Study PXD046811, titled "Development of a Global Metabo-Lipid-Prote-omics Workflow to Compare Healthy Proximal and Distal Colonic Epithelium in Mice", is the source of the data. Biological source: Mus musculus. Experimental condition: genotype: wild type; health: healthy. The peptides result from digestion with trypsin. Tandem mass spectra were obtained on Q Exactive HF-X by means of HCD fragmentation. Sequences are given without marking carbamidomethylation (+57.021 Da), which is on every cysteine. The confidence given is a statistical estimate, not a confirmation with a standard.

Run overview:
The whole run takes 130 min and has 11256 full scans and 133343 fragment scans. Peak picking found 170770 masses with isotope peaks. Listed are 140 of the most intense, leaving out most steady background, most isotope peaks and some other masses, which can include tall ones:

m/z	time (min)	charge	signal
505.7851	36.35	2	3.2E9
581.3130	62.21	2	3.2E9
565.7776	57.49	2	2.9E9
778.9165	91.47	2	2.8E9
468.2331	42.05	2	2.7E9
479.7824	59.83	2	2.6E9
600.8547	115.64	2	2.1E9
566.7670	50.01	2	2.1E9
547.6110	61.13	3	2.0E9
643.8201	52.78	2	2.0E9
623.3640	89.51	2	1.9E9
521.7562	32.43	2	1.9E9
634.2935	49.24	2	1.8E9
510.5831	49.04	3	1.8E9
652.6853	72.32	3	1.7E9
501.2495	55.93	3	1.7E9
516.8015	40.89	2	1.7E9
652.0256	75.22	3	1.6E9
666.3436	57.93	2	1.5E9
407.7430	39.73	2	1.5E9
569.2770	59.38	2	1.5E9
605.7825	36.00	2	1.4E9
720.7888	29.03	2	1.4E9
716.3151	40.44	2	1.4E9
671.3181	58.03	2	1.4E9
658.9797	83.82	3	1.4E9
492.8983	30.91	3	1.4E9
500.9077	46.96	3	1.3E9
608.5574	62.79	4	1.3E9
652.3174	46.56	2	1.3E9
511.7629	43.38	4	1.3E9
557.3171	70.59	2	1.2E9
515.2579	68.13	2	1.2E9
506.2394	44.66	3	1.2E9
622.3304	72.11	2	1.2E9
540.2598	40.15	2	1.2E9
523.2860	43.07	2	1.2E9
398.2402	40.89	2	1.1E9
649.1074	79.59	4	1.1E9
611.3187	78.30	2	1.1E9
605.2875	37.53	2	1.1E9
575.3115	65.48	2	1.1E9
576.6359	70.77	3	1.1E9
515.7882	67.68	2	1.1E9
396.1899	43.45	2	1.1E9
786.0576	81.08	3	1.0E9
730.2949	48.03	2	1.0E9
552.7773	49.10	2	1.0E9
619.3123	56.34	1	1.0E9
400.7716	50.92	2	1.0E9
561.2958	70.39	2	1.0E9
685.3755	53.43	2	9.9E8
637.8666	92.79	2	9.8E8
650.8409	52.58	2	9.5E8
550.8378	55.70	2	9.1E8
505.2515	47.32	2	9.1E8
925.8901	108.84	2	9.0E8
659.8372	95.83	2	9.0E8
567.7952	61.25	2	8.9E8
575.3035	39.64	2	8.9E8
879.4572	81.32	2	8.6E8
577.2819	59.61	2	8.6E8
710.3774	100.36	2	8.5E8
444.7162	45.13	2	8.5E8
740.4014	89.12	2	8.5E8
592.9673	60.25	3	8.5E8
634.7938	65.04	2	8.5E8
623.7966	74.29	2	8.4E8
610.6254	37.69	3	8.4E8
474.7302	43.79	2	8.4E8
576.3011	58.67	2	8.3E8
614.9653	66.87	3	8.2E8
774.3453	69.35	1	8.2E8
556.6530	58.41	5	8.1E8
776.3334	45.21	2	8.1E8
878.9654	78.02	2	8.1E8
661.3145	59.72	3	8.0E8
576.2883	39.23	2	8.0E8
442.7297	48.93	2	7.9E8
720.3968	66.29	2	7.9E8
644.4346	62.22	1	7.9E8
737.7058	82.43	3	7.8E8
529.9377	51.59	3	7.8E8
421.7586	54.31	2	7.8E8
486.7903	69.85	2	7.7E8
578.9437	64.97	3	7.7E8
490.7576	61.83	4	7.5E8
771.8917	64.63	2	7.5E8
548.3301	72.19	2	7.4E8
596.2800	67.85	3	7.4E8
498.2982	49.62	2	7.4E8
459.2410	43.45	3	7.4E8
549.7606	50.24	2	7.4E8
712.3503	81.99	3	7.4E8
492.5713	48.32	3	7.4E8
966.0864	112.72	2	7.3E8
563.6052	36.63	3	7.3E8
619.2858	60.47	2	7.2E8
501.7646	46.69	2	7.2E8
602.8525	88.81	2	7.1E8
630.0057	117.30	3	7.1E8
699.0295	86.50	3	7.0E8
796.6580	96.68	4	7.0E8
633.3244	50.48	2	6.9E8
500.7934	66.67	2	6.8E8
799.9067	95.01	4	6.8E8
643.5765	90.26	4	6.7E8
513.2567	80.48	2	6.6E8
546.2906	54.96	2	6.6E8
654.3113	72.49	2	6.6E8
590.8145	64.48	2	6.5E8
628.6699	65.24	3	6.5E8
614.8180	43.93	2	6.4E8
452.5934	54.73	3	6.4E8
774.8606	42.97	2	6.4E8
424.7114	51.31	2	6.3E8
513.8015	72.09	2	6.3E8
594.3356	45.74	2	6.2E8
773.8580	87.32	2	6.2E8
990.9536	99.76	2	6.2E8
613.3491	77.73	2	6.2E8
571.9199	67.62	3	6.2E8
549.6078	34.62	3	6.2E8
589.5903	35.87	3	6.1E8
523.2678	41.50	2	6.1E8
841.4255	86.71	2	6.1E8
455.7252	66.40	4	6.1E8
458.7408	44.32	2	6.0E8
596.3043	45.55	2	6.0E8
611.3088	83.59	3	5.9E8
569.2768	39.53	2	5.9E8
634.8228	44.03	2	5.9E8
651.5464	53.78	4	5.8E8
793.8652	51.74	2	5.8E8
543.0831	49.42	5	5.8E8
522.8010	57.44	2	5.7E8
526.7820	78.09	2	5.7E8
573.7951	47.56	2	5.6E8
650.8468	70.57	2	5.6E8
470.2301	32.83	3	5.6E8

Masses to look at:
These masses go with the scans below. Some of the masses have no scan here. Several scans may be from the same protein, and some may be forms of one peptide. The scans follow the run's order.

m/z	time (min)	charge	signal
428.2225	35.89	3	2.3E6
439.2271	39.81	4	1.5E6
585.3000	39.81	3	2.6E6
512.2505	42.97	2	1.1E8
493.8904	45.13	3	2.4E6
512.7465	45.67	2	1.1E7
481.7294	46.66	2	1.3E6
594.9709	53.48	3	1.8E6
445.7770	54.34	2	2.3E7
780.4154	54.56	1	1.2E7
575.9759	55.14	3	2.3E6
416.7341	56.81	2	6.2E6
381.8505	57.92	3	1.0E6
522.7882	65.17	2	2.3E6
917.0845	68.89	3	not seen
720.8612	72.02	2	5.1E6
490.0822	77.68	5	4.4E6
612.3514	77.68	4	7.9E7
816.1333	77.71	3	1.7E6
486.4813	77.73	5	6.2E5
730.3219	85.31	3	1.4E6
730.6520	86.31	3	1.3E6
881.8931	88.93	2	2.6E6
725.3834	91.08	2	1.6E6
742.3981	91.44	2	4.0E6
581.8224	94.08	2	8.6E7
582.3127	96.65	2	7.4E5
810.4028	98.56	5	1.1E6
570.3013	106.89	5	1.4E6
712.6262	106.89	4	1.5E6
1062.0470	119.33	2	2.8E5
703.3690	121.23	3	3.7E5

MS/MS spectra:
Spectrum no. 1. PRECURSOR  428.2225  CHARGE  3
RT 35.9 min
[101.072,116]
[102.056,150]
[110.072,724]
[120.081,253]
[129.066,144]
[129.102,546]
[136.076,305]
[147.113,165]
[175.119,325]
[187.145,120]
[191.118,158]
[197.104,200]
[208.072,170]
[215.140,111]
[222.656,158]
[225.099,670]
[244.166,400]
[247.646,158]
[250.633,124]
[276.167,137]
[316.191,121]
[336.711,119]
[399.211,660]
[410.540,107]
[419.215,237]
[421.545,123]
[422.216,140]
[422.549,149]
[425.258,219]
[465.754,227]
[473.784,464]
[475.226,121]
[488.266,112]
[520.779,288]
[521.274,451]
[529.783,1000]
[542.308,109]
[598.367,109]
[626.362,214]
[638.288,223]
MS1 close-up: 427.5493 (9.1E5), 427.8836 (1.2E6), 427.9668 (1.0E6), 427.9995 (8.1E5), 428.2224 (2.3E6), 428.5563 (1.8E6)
Interpreted peaks:
175.119 y1
222.656 y3++
336.711 y5++
465.754 y7++
529.783 y8++
399.211 y9+++
225.099 b2
542.308 y4-NH3
520.779 y8-H2O++
521.274 y8-NH3++
197.104 a2
422.216 precursor-H2O+++
422.549 precursor-NH3+++
101.072 imm(Q)
102.056 imm(E)
110.072 imm(H)
Assignment: SHQEELDRLR
P(correct): 0.99

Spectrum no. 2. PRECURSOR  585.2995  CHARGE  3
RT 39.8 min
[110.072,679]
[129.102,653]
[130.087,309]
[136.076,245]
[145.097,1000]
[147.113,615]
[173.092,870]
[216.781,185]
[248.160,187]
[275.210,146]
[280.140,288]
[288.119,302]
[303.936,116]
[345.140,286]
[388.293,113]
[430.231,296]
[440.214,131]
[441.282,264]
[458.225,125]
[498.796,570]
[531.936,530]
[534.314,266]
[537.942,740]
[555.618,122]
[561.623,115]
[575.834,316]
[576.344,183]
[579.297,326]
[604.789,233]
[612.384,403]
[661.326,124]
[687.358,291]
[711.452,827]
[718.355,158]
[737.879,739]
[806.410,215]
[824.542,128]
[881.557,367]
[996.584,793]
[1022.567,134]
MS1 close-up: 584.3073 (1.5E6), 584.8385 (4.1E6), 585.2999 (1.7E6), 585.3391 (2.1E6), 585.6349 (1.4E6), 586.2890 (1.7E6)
Interpreted peaks:
147.113 y1
248.160 y2
687.358 y12++
737.879 y13++
806.410 y14++
537.942 y14+++
561.623 y15+++
280.140 b3
604.789 b11++
661.326 b12++
718.355 b13++
129.102 y1-H2O
130.087 y1-NH3
579.297 precursor-H2O+++
110.072 imm(H)
Assignment: AAHTAERLDQDINATK
P(correct): 0.99
Apparently also in the isolation window: TADGIVSHLKK [z=2] - b2 173.092, y2 275.210, b3 288.119, b4 345.140, y3 388.293, b5 458.225, y5 612.384, y6 711.452, y7 824.542, y8 881.557, y9 996.584, b10 1022.567

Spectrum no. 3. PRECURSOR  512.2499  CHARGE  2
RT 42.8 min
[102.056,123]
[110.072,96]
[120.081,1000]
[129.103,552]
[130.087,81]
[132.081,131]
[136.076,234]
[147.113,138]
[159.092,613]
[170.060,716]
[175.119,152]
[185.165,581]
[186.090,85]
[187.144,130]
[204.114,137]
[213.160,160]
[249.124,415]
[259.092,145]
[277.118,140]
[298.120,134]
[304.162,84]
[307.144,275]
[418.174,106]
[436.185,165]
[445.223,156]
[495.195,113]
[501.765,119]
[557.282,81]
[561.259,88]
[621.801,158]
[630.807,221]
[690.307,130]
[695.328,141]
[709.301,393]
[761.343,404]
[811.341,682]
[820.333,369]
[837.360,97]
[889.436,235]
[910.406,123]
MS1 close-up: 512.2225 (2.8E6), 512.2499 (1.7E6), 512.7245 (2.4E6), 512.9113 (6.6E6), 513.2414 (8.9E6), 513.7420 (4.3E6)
Interpreted peaks:
147.113 y1
436.185 y3
811.341 y7
910.406 y8
213.160 b2
129.103 y1-H2O
130.087 y1-NH3
418.174 y3-H2O
185.165 a2
102.056 imm(E)
120.081 imm(F)
Assignment: IVGGFNCEK
P(correct): 0.98
Apparently also in the isolation window: FEEEIKAEQEER [z=3] - y1 175.119, b2 277.118, y2 304.162, y4 561.259, y5 690.307, y6 761.343, y7 889.436

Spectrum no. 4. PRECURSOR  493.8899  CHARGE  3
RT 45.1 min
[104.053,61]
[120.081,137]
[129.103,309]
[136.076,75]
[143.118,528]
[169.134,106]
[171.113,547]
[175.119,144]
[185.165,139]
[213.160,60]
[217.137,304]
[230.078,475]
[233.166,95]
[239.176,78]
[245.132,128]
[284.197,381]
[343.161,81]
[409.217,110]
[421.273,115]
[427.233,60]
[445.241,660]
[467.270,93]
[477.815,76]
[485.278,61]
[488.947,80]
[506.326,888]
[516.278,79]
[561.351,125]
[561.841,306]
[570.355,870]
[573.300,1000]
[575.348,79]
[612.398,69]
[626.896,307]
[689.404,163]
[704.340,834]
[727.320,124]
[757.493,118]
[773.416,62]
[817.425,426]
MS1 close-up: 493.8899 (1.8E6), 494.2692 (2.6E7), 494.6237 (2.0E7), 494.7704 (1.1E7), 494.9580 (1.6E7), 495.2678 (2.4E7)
Interpreted peaks:
129.103 y1-H2O
104.053 imm(M)
Assignment: CQAEAEMDEIRK
P(correct): 0.60
Other candidates: EDSERDNTEEKK (prob. 0.10); anything else (prob. 0.30)
Different peptides fit this precursor.
Apparently also in the isolation window: AVIMGAPGSGK [z=2] - b2 171.113, b3 284.197, y5 445.241, y6 516.278, y7 573.300, y8 704.340, y9 817.425

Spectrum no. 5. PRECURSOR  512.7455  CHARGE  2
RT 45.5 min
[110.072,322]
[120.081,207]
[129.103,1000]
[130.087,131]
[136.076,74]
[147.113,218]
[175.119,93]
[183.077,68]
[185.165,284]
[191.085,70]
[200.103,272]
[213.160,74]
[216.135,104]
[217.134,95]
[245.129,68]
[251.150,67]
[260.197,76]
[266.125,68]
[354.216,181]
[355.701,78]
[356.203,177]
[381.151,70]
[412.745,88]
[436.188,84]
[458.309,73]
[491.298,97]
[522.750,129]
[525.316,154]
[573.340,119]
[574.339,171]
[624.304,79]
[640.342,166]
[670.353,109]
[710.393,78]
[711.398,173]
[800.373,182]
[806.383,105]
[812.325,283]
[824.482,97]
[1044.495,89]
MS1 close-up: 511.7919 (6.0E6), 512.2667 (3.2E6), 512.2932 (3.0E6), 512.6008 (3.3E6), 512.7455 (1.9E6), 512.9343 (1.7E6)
Interpreted peaks:
147.113 y1
436.188 y3
812.325 y7
213.160 b2
129.103 y1-H2O
130.087 y1-NH3
185.165 a2
120.081 imm(F)
Assignment: IVGGFN(deam)CEK
P(correct): 0.40
Other candidates: anything else (prob. 0.60)

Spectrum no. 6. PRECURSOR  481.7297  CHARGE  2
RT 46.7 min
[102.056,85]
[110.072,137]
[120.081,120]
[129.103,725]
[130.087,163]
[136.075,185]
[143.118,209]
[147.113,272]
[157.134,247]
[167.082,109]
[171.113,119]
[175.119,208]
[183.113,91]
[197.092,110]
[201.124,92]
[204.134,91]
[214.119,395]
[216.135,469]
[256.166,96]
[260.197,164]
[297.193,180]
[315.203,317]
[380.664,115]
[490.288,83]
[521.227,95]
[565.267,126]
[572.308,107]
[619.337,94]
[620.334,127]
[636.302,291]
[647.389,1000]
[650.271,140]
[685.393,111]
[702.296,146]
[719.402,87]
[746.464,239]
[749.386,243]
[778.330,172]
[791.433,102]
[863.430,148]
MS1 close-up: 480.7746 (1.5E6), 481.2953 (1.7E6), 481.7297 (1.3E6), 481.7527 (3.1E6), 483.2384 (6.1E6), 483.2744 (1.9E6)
Interpreted peaks:
175.119 y1
521.227 y3
650.271 y4
778.330 y5
380.664 y5-H2O++
157.134 a2
102.056 imm(E)
Assignment: ALQEWCR
P(correct): 0.90
Apparently also in the isolation window: VNLAM(ox)DVGK [z=2] - y1 147.113, y2 204.134, b2 214.119, y5 565.267, y6 636.302, y7 749.386, y8 863.430

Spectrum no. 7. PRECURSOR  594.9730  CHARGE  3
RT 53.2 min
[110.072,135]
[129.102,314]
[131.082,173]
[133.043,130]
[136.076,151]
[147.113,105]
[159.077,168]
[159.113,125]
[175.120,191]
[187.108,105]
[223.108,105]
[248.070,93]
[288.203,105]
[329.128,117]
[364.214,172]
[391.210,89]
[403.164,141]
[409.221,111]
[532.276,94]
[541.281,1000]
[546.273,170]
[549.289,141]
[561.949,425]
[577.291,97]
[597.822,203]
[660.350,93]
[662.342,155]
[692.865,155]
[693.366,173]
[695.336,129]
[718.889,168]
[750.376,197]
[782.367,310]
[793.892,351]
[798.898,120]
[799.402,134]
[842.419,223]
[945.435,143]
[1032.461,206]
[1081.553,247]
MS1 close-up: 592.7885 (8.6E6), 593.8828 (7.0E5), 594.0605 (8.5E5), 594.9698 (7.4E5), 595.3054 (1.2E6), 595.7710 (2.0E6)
Interpreted peaks:
175.120 y1
288.203 y2
364.214 y6++
549.289 y10++
692.865 y13++
750.376 y14++
793.892 y15++
842.419 y16++
561.949 y16+++
693.366 y13++ iso1
Assignment: VPSDSSLGTPDGRPELR
P(correct): 0.99
Apparently also in the isolation window: SASYSYLEDR [z=2] - b2 159.077, y4 532.276, y5 695.336, y6 782.367, y7 945.435, y8 1032.461

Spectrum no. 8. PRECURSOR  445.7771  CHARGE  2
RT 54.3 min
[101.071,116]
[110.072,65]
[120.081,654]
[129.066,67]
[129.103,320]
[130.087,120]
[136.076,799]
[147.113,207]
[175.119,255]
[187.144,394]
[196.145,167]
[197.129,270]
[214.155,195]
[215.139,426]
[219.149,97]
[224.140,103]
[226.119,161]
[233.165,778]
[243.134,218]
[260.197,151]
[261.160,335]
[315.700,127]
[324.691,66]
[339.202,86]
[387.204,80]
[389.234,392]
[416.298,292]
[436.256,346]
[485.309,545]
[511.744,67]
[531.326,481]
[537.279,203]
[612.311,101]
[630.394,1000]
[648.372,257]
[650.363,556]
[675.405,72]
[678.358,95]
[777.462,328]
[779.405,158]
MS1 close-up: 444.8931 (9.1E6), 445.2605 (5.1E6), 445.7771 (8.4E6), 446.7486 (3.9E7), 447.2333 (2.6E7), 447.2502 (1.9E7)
Interpreted peaks:
175.119 y1
416.298 y3
531.326 y4
630.394 y5
315.700 y5++
777.462 y6
389.234 y6++
261.160 b2
233.165 a2
120.081 imm(F)
Assignment: LFVDKIR
P(correct): 0.98

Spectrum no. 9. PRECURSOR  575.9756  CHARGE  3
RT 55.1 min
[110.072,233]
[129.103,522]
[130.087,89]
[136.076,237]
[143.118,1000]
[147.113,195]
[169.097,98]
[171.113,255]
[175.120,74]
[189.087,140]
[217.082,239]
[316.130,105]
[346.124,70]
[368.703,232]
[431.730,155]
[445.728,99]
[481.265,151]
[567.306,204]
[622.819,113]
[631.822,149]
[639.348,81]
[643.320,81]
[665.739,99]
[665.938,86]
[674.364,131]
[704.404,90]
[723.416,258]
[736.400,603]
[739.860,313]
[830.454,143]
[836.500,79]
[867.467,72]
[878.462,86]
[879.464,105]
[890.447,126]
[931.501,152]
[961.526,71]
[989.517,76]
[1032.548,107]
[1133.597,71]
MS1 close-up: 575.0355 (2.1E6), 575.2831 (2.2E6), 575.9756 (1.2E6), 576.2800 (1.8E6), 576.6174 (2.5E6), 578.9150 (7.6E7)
Interpreted peaks:
175.120 y1
639.348 y5
736.400 y6
368.703 y6++
890.447 b8
445.728 b8++
989.517 b9
961.526 a9
136.076 imm(Y)
Assignment: RKQGAEGYVPTSYLR picked at isotope +1
P(correct): 0.90

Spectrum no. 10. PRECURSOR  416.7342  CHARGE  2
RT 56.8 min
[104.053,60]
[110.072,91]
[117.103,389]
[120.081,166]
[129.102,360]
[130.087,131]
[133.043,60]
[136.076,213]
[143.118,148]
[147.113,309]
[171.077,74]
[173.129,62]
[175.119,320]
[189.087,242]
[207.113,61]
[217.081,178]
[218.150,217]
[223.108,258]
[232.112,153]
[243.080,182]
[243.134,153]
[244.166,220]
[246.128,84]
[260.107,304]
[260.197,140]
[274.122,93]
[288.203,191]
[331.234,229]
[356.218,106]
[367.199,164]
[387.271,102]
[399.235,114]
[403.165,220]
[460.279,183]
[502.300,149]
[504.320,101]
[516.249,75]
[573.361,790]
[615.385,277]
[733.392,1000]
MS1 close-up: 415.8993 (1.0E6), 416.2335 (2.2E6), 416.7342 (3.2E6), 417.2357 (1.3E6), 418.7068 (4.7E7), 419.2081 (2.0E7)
Interpreted peaks:
147.113 y1
218.150 y2
331.234 y3
460.279 y4
573.361 y5
733.392 y6
367.199 y6++
260.107 b2
129.102 y1-H2O
130.087 y1-NH3
232.112 a2
243.134 internal LE
246.128 internal CL-CO
274.122 internal CL
356.218 internal LEL
403.165 internal CLE
516.249 internal CLEL
133.043 imm(C(cam))
Assignment: VCLELAK
P(correct): 0.99

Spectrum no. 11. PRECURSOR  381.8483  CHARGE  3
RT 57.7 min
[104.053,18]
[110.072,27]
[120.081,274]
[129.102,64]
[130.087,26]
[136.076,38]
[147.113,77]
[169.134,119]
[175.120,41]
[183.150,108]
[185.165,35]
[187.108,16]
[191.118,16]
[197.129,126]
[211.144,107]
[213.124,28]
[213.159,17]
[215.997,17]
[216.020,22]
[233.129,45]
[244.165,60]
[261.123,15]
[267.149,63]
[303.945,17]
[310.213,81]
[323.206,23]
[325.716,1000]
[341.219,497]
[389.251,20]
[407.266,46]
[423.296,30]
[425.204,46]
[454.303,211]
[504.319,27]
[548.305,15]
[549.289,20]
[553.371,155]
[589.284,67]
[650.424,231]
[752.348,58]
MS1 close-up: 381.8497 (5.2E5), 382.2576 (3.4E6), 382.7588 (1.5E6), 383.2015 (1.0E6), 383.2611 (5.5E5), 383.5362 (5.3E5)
Interpreted peaks:
175.120 y1
589.284 y4
752.348 y5
425.204 y6++
267.149 a2
110.072 imm(H)
120.081 imm(F)
136.076 imm(Y)
Assignment: FFPYNYHR
P(correct): 0.90

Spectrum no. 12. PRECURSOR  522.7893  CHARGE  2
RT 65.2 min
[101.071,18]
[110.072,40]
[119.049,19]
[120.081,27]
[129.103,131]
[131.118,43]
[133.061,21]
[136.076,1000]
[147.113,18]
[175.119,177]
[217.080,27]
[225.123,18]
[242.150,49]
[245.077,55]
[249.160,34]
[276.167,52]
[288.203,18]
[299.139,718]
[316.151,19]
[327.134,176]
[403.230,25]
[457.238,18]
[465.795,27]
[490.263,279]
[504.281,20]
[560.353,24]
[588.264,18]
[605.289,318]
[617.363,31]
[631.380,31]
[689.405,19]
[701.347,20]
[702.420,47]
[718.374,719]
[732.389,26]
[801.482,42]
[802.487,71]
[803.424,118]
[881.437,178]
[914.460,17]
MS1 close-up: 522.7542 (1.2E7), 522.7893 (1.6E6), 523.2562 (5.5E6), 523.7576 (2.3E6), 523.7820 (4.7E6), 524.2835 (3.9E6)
Interpreted peaks:
175.119 y1
288.203 y2
504.281 y4
617.363 y5
732.389 y6
803.424 y7
242.150 b2
914.460 y8-NH3
457.238 y8-H2O++
225.123 b2-NH3
101.071 imm(Q)
Assignment: LQADLSELR
P(correct): 0.90

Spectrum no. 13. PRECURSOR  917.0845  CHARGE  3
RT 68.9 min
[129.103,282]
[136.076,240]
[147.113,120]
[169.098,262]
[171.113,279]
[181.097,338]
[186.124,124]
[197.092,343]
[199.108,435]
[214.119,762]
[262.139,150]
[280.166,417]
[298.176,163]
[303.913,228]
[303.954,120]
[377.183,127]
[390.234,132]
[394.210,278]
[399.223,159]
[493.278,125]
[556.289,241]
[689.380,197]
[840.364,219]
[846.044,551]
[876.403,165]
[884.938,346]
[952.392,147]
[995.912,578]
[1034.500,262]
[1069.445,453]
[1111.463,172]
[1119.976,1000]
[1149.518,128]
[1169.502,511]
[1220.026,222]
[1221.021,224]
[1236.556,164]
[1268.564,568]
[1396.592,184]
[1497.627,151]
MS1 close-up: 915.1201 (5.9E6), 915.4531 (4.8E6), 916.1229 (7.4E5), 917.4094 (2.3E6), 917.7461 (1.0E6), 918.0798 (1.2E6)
Interpreted peaks:
147.113 y1
262.139 y2
390.234 y3
689.380 y6
1034.500 y9
1149.518 y10
1236.556 y11
1396.592 y12
1497.627 y13
952.392 y16++
995.912 y17++
1069.445 y18++
1119.976 y19++
1169.502 y20++
1220.026 y21++
1268.564 y22++
846.044 y22+++
214.119 b2
129.103 y1-H2O
1111.463 y19-NH3++
197.092 b2-NH3
394.210 b4-H2O
493.278 b5-H2O
186.124 a2
171.113 internal GL
181.097 internal PT-H2O
199.108 internal PT
280.166 internal PTV-H2O
298.176 internal PTV
399.223 internal PTVT
136.076 imm(Y)
Assignment: VNPTVTFSENYTCSDSEEGLEKDK
P(correct): 0.90

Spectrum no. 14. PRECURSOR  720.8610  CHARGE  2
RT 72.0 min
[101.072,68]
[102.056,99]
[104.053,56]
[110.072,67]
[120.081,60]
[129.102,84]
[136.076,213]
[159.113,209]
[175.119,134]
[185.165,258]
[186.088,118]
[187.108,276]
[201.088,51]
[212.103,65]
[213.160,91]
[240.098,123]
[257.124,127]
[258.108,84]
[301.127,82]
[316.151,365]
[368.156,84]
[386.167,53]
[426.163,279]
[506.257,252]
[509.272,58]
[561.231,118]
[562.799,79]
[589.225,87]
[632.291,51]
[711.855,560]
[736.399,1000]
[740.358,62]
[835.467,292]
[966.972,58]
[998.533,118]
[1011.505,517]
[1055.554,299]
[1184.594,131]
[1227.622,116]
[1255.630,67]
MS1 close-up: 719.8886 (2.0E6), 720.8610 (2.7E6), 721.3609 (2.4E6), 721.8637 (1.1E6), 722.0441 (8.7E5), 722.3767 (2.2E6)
Interpreted peaks:
175.119 y1
736.399 y6
835.467 y7
998.533 y8
1055.554 y9
1184.594 y10
1255.630 y11
186.088 b2
257.124 b3
386.167 b4
240.098 b3-NH3
368.156 b4-H2O
426.163 b5-NH3
589.225 b6-NH3
101.072 a1
711.855 precursor-H2O++
201.088 internal AE
258.108 internal GAE
102.056 imm(E)
136.076 imm(Y)
Assignment: QGAEGYVPTSYLR
P(correct): 0.99

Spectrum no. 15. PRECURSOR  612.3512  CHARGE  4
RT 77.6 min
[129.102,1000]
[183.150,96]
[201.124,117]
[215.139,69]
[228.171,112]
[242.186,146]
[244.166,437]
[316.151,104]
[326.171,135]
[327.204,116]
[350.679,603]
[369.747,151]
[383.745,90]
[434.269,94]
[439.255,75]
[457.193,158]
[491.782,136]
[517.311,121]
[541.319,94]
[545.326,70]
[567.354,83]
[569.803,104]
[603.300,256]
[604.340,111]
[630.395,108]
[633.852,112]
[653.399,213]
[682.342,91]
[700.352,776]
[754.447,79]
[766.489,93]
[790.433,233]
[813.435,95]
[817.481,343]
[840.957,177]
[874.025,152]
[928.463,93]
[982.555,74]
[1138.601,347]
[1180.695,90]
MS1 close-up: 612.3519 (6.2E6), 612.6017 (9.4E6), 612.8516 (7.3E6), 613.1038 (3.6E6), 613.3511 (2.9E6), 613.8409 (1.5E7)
Interpreted peaks:
244.166 y2
603.300 y5
700.352 y6
350.679 y6++
813.435 y7
928.463 y8
1138.601 y10
569.803 y10++
633.852 y11++
790.433 y14++
840.957 y15++
242.186 b2
653.399 b6
327.204 b6++
766.489 b7
383.745 b7++
434.269 b8++
982.555 b9
491.782 b9++
541.319 b10++
1180.695 b11
817.481 b15++
545.326 b15+++
874.025 b16++
129.102 y1-H2O
682.342 y6-H2O
215.139 internal IT
228.171 internal VK
316.151 internal TDV
326.171 internal PID
439.255 internal PIDL
457.193 internal PTEE
Assignment: LKKPADITDVVKPIDLPTEEPK
P(correct): 0.99

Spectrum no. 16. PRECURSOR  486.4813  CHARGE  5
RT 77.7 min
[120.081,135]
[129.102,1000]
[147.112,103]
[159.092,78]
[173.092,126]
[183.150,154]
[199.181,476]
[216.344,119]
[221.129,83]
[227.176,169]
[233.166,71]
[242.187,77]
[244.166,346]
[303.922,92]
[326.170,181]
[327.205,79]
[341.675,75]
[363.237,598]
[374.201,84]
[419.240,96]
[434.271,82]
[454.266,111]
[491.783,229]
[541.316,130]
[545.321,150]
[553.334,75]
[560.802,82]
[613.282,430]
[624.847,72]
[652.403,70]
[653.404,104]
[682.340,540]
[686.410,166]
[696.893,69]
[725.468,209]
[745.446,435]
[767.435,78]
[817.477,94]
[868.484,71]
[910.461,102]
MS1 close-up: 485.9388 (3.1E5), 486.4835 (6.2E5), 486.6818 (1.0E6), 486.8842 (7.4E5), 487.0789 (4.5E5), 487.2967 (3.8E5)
Interpreted peaks:
147.112 y1
244.166 y2
682.340 y6
341.675 y6++
910.461 y8
560.802 y10++
624.847 y11++
242.187 b2
653.404 b6
327.205 b6++
434.271 b8++
491.783 b9++
541.316 b10++
817.477 b15++
545.321 b15+++
129.102 y1-H2O
326.170 internal PID
454.266 internal KPID
613.282 internal PADITD
Assignment: LKKPADITDVVKPIDLPT(-h2o)EEPK
P(correct): 0.40
Other candidates: LKKPADITDVVKPIDLPTE(-h2o)EPK (prob. 0.25); LKKPADITDVVKPIDLPTEE(-h2o)PK (prob. 0.25)
Localization is not certain.

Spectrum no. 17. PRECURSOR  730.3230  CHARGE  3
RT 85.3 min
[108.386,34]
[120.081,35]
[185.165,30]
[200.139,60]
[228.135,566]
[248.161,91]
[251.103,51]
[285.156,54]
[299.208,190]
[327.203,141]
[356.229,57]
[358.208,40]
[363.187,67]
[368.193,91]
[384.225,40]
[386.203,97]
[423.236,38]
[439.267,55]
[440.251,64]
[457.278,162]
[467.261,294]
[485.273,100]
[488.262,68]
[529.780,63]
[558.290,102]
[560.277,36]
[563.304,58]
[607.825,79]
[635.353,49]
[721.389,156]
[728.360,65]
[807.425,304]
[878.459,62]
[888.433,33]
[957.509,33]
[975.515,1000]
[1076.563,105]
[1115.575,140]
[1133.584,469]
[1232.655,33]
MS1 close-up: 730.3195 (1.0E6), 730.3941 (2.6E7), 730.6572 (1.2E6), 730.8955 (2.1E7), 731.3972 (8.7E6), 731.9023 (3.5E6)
Interpreted peaks:
363.187 y6++
888.433 y7
251.103 a2
120.081 imm(F)
Assignment: DYNFVNGSCMLYEANHVR
P(correct): 0.60
Other candidates: anything else (prob. 0.40)
Apparently also in the isolation window: GGLVGTPAPFSIDTK [z=2] - b3 228.135, y2 248.161, b4 327.203, b5 384.225, b6 485.273, y5 563.304, y7 807.425, y8 878.459, y9 975.515, y10 1076.563, y11 1133.584, y12 1232.655

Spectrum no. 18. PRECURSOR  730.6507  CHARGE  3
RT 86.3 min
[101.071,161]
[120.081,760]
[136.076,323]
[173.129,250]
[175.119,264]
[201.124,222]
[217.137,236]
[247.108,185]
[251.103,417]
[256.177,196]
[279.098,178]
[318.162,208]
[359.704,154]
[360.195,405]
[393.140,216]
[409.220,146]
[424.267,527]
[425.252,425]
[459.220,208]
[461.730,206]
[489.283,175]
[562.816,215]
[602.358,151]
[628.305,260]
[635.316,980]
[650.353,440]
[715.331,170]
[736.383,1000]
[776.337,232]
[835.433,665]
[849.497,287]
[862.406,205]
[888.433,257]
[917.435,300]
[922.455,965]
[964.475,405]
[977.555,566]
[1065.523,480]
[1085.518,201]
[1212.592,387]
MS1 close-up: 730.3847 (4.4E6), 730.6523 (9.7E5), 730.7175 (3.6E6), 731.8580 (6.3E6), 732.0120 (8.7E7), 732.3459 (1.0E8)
Interpreted peaks:
175.119 y1
888.433 y7
776.337 y13++
279.098 b2
393.140 b3
256.177 y2-H2O
251.103 a2
120.081 imm(F)
136.076 imm(Y)
Assignment: DYNFVN(deam)GSCMLYEANHVR
P(correct): 0.60
Other candidates: anything else (prob. 0.40)

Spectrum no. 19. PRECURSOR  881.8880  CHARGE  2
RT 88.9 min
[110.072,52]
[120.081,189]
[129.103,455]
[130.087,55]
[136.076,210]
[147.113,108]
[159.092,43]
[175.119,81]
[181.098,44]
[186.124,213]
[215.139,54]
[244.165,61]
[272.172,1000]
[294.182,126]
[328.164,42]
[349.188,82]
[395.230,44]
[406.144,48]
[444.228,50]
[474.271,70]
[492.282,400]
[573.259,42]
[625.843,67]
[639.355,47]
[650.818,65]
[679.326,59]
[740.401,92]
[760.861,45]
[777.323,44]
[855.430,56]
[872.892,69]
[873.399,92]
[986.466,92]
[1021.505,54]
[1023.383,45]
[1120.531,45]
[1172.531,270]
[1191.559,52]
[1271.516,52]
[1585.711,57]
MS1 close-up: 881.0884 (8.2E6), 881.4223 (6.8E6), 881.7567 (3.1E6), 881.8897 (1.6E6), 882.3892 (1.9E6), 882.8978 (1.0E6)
Interpreted peaks:
147.113 y1
294.182 y2
395.230 y3
492.282 y4
639.355 y5
740.401 y6
855.430 y7
986.466 y8
1172.531 y10
650.818 y11++
679.326 y12++
760.861 y13++
406.144 b3
777.323 b7
1023.383 b9
1271.516 b11
129.103 y1-H2O
130.087 y1-NH3
474.271 y4-H2O
872.892 precursor-H2O++
186.124 internal GK
349.188 internal YGK
120.081 imm(F)
136.076 imm(Y)
873.399 precursor-H2O++ iso1
Assignment: (pyro)-QMYGKGEMDTFPTFK
P(correct): 0.90

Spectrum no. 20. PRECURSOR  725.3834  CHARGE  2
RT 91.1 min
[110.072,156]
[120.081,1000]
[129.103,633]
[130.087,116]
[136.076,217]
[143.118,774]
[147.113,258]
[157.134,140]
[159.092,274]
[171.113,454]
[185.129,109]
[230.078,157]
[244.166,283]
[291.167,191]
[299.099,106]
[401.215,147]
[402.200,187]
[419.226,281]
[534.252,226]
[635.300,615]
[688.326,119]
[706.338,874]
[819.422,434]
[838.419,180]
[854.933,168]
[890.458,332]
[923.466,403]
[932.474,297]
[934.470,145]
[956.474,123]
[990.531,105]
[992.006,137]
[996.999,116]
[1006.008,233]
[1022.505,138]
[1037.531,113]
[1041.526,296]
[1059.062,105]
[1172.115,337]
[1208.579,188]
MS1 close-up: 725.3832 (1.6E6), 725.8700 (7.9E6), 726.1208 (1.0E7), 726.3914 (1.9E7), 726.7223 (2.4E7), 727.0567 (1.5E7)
Interpreted peaks:
147.113 y1
1022.505 y9
1208.579 y10
129.103 y1-H2O
130.087 y1-NH3
159.092 imm(W)
Assignment: KLWMSLGDSWVK
P(correct): 0.90
Apparently also in the isolation window: VANDSAPEHALRPGFLSTFALATDQGSK [z=4] - b2 171.113, y3 291.167, y4 419.226, y5 534.252, y6 635.300, y7 706.338, y8 819.422, y9 890.458, y10 1037.531

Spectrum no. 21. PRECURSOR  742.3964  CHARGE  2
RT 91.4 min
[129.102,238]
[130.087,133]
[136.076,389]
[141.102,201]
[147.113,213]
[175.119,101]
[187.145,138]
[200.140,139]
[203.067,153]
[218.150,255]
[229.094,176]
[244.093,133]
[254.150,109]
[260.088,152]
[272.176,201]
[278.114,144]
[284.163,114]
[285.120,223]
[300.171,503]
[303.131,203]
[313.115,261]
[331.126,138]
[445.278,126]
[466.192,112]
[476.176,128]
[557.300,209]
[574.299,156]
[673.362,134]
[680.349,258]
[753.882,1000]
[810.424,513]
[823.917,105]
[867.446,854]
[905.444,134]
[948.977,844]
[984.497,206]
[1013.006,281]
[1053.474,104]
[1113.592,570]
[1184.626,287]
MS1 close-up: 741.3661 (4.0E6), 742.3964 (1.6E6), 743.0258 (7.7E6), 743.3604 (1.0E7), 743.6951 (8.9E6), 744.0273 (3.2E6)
Interpreted peaks:
175.119 y1
574.299 y5
673.362 y6
1113.592 y10
557.300 y10++
1184.626 y11
300.171 b2
680.349 b6-H2O
272.176 a2
Assignment: LWAPTELVVNGER
P(correct): 0.90

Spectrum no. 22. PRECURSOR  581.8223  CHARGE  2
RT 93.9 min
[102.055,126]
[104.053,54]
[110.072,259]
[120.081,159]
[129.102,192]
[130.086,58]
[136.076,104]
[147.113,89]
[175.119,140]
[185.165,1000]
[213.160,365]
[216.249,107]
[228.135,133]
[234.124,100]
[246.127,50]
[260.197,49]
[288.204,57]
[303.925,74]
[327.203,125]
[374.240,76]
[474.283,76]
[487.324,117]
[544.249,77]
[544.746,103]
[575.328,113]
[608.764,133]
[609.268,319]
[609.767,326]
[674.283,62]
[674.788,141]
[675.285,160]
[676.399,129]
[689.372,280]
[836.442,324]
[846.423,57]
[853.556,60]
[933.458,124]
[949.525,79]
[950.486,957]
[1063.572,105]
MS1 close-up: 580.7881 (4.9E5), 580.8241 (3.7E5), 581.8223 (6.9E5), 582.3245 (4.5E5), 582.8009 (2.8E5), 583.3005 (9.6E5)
Interpreted peaks:
175.119 y1
288.204 y2
474.283 y3
575.328 y4
836.442 y6
950.486 y7
1063.572 y8
213.160 b2
327.203 b3
933.458 y7-NH3
185.165 a2
228.135 internal LN
120.081 imm(F)
Assignment: VLNFNTWIR
P(correct): 0.99

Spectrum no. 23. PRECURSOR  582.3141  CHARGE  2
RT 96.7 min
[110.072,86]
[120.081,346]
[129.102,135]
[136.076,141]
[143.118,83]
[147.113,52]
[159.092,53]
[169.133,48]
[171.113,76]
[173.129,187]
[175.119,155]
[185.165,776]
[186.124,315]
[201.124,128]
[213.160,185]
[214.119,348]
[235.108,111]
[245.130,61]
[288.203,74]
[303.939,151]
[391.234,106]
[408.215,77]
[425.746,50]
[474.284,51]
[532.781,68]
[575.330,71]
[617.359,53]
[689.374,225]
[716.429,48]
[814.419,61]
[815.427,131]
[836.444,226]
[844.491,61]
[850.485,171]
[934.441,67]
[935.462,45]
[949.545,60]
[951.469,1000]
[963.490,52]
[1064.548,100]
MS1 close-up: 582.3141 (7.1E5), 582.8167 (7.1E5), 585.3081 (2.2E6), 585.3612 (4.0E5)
Relative to scan 22, the neutral mass is about 0.98 Da heavier. Shared peaks include that scan's b2, y1, y2, y3, y4 and y6. Shifted by that mass: scan 22's y7 to 951.469, y8 to 1064.548.
Interpreted peaks:
175.119 y1
288.203 y2
474.284 y3
575.330 y4
689.374 y5
836.444 y6
951.469 y7
1064.548 y8
532.781 y8++
213.160 b2
934.441 y7-NH3
185.165 a2
120.081 imm(F)
159.092 imm(W)
Assignment: VLN(deam)FNTWIR
P(correct): 0.99

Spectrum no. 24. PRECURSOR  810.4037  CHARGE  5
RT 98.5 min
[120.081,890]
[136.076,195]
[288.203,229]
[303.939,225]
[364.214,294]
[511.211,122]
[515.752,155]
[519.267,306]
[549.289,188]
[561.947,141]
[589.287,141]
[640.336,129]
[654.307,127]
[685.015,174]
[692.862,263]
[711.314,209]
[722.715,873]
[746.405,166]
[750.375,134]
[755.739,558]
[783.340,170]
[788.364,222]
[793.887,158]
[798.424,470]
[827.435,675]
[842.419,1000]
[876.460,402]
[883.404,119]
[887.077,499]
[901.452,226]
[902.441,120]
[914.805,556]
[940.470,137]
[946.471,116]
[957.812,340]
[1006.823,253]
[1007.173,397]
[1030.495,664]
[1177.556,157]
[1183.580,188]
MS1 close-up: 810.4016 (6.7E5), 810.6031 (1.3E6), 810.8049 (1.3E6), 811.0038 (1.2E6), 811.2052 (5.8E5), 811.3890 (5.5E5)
Relative to scan 7, the neutral mass is about 2265.08 Da heavier. The peaks in common include scan 7's y2, y6++, y10++, y13++, y14++, y15++, y16++ and y16+++.
Interpreted peaks:
288.203 y2
364.214 y6++
549.289 y10++
692.862 y13++
750.375 y14++
793.887 y15++
842.419 y16++
561.947 y16+++
685.015 y19+++
722.715 y20+++
755.739 y21+++
798.424 y22+++
827.435 y23+++
876.460 y24+++
914.805 y25+++
957.812 y26+++
1006.823 y27+++
519.267 b5
788.364 b8
901.452 b9
1030.495 b10
515.752 b10++
1177.556 b11
589.287 b11++
711.314 b13++
640.336 y12-H2O++
883.404 b16-H2O++
120.081 imm(F)
Assignment: SGFARPGDLEFEDFSQVINRVPSDSSLGTPDGRPELR
P(correct): 0.99

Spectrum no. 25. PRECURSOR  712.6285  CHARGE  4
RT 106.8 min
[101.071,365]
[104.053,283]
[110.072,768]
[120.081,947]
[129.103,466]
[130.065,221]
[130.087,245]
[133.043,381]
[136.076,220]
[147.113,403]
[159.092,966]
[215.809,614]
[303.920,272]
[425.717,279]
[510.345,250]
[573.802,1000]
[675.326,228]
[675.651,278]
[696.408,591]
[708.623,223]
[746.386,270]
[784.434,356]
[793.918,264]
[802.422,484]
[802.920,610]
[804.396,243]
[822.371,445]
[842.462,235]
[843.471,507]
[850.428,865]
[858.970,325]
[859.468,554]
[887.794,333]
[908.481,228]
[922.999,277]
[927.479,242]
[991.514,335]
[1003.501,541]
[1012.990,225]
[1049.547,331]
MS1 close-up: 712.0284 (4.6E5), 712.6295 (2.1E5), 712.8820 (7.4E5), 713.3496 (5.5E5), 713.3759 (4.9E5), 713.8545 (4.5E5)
Interpreted peaks:
147.113 y1
510.345 y4
696.408 y6
843.471 y7
1003.501 y8
784.434 y13++
887.794 y22+++
802.422 b13++
858.970 b14++
922.999 b15++
129.103 y1-H2O
130.087 y1-NH3
793.918 b13-NH3++
101.071 imm(Q)
110.072 imm(H)
120.081 imm(F)
133.043 imm(C(cam))
159.092 imm(W)
802.920 b13++ iso1
859.468 b14++ iso1
Assignment: WSTIDRWPTHPLLIQCFADHILK
P(correct): 0.90

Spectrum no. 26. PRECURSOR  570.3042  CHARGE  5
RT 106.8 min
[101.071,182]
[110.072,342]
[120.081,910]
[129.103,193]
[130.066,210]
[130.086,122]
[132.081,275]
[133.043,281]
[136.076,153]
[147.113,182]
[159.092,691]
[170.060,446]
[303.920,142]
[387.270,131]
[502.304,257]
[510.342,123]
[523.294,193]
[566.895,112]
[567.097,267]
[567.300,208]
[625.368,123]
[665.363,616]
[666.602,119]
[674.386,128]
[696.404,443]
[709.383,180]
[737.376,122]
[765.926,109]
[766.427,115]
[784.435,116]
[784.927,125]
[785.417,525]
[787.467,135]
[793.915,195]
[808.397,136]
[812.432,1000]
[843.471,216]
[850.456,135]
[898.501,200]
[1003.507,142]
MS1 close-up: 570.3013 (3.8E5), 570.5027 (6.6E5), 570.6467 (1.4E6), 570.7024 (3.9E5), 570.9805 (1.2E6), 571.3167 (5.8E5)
Same neutral mass as scan 25, in a different charge state and at about the same time. The peaks in common include that scan's y1, y4, y6, y7, y8 and y13++.
Interpreted peaks:
147.113 y1
510.342 y4
625.368 y5
696.404 y6
843.471 y7
1003.507 y8
784.435 y13++
523.294 y13+++
129.103 y1-H2O
130.086 y1-NH3
737.376 b12-NH3++
793.915 b13-NH3++
850.456 b14-NH3++
566.895 precursor-NH3^5
101.071 imm(Q)
110.072 imm(H)
120.081 imm(F)
133.043 imm(C(cam))
159.092 imm(W)
567.097 precursor-NH3^5 iso1
567.300 precursor-NH3^5 iso2
Assignment: WSTIDRWPTHPLLIQCFADHILK
P(correct): 0.90

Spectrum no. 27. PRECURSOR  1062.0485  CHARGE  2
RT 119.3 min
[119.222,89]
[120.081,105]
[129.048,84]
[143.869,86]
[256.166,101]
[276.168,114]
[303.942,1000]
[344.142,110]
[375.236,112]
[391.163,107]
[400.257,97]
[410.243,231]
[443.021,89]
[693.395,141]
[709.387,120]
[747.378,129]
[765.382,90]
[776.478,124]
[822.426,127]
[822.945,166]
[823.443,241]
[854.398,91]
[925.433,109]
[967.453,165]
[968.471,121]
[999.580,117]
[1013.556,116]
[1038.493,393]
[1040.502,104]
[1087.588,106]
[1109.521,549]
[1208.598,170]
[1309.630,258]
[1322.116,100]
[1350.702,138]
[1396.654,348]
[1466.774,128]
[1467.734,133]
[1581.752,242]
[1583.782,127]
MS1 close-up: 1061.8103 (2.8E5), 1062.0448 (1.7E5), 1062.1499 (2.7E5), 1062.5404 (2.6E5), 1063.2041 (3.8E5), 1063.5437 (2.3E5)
Interpreted peaks:
276.168 y2
375.236 y3
765.382 y6
967.453 y8
1038.493 y9
1109.521 y10
1208.598 y11
1309.630 y12
1396.654 y13
1467.734 y14
1581.752 y15
1013.556 b11
747.378 y6-H2O
410.243 b5-H2O
709.387 b8-NH3
Assignment: ALGSVLNASTVAAAMCMVVTR picked at isotope +1
P(correct): 0.99

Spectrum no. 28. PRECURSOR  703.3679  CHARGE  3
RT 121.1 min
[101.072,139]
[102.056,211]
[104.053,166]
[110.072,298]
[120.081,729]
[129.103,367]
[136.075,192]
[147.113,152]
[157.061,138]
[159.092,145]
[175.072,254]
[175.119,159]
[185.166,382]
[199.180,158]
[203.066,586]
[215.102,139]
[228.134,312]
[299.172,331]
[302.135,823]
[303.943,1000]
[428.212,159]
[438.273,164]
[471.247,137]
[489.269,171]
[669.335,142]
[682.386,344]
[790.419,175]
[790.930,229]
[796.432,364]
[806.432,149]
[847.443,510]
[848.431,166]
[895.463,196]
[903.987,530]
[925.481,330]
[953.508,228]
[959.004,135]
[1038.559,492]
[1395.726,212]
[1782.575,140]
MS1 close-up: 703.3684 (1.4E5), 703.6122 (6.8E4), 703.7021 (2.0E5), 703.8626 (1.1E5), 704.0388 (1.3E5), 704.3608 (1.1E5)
Interpreted peaks:
147.113 y1
438.273 y3
682.386 y5
796.432 y6
925.481 y7
1038.559 y8
1395.726 y11
790.419 y13++
847.443 y14++
903.987 y15++
953.508 y16++
203.066 b2
302.135 b3
129.103 y1-H2O
895.463 y15-NH3++
175.072 a2
215.102 internal DV
228.134 internal LN
299.172 internal LNA
428.212 internal NALE
471.247 internal LEEV
102.056 imm(E)
120.081 imm(F)
136.075 imm(Y)
Assignment: SDVLNALEEVIENPFYKK
P(correct): 0.99

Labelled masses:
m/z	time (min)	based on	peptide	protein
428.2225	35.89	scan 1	SHQEELDRLR	Fkbp15
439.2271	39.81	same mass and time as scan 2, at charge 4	AAHTAERLDQDINATK	Trip10
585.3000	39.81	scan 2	AAHTAERLDQDINATK	Trip10
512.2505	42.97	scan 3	IVGGFNCEK	Klk1 (or a close relative)
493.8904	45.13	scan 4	CQAEAEMDEIRK (uncertain)	Fkbp15, if the peptide is right
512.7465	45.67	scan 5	IVGGFN(deam)CEK (only a guess)	Klk1 (or a close relative), if the peptide is right
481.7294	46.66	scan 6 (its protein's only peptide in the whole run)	ALQEWCR	Micall2 (rests on one peptide)
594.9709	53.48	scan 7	VPSDSSLGTPDGRPELR	Trip10
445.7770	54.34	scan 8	LFVDKIR	Atp5pf
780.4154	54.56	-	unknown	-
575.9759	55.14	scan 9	RKQGAEGYVPTSYLR picked at isotope +1	Trip10
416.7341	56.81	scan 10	VCLELAK	Trip10
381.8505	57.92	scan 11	FFPYNYHR	Pdzd11
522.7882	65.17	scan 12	LQADLSELR	Fkbp15
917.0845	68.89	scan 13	VNPTVTFSENYTCSDSEEGLEKDK	Pde3a
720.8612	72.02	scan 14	QGAEGYVPTSYLR	Trip10
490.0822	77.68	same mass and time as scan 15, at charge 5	LKKPADITDVVKPIDLPTEEPK	Klk1 (or a close relative)
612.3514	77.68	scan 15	LKKPADITDVVKPIDLPTEEPK	Klk1 (or a close relative)
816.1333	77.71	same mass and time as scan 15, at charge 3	LKKPADITDVVKPIDLPTEEPK	Klk1 (or a close relative)
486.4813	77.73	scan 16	LKKPADITDVVKPIDLPT(-h2o)EEPK (site uncertain)	Klk1 (or a close relative)
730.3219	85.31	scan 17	DYNFVNGSCMLYEANHVR (uncertain)	Dhdh, if the peptide is right
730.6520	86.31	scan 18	DYNFVN(deam)GSCMLYEANHVR (uncertain)	Dhdh, if the peptide is right
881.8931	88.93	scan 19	(pyro)-QMYGKGEMDTFPTFK	Atp5pf
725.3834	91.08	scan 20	KLWMSLGDSWVK	Eps8
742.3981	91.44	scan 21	LWAPTELVVNGER	Dhdh
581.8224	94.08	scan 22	VLNFNTWIR	Klk1
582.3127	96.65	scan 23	VLN(deam)FNTWIR	Klk1
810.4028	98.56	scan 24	SGFARPGDLEFEDFSQVINRVPSDSSLGTPDGRPELR	Trip10
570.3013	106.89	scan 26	WSTIDRWPTHPLLIQCFADHILK	Fech
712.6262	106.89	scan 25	WSTIDRWPTHPLLIQCFADHILK	Fech
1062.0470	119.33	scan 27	ALGSVLNASTVAAAMCMVVTR picked at isotope +1	RO60
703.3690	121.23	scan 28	SDVLNALEEVIENPFYKK	Ugt2b17

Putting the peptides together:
- Scans 1 and 12: 2 peptides of FK506-binding protein 15 (Fkbp15, Q6P9Q6). These scans cover residues 688-696 and 765-774 of its 1216 residues. Scan 4 may belong here too.
- Scans 2, 7, 9, 10, 14 and 24: 6 peptides of Cdc42-interacting protein 4 (Trip10, Q8CJ53). These scans cover residues 98-104, 151-166, 274-310 and 585-599 of its 603 residues.
- Scans 3, 15, 16, 22 and 23: 3 peptides of Kallikrein-1 (Klk1, P15947). These scans cover residues 25-33, 126-147 and 246-254 of its 261 residues. 2 of the peptides could also come from a close relative. Scan 5 may belong here too.
- Scans 8 and 19: 2 peptides of ATP synthase peripheral stalk subunit F6, mitochondrial (Atp5pf, P97450). These scans cover residues 42-48 and 80-94 of its 108 residues.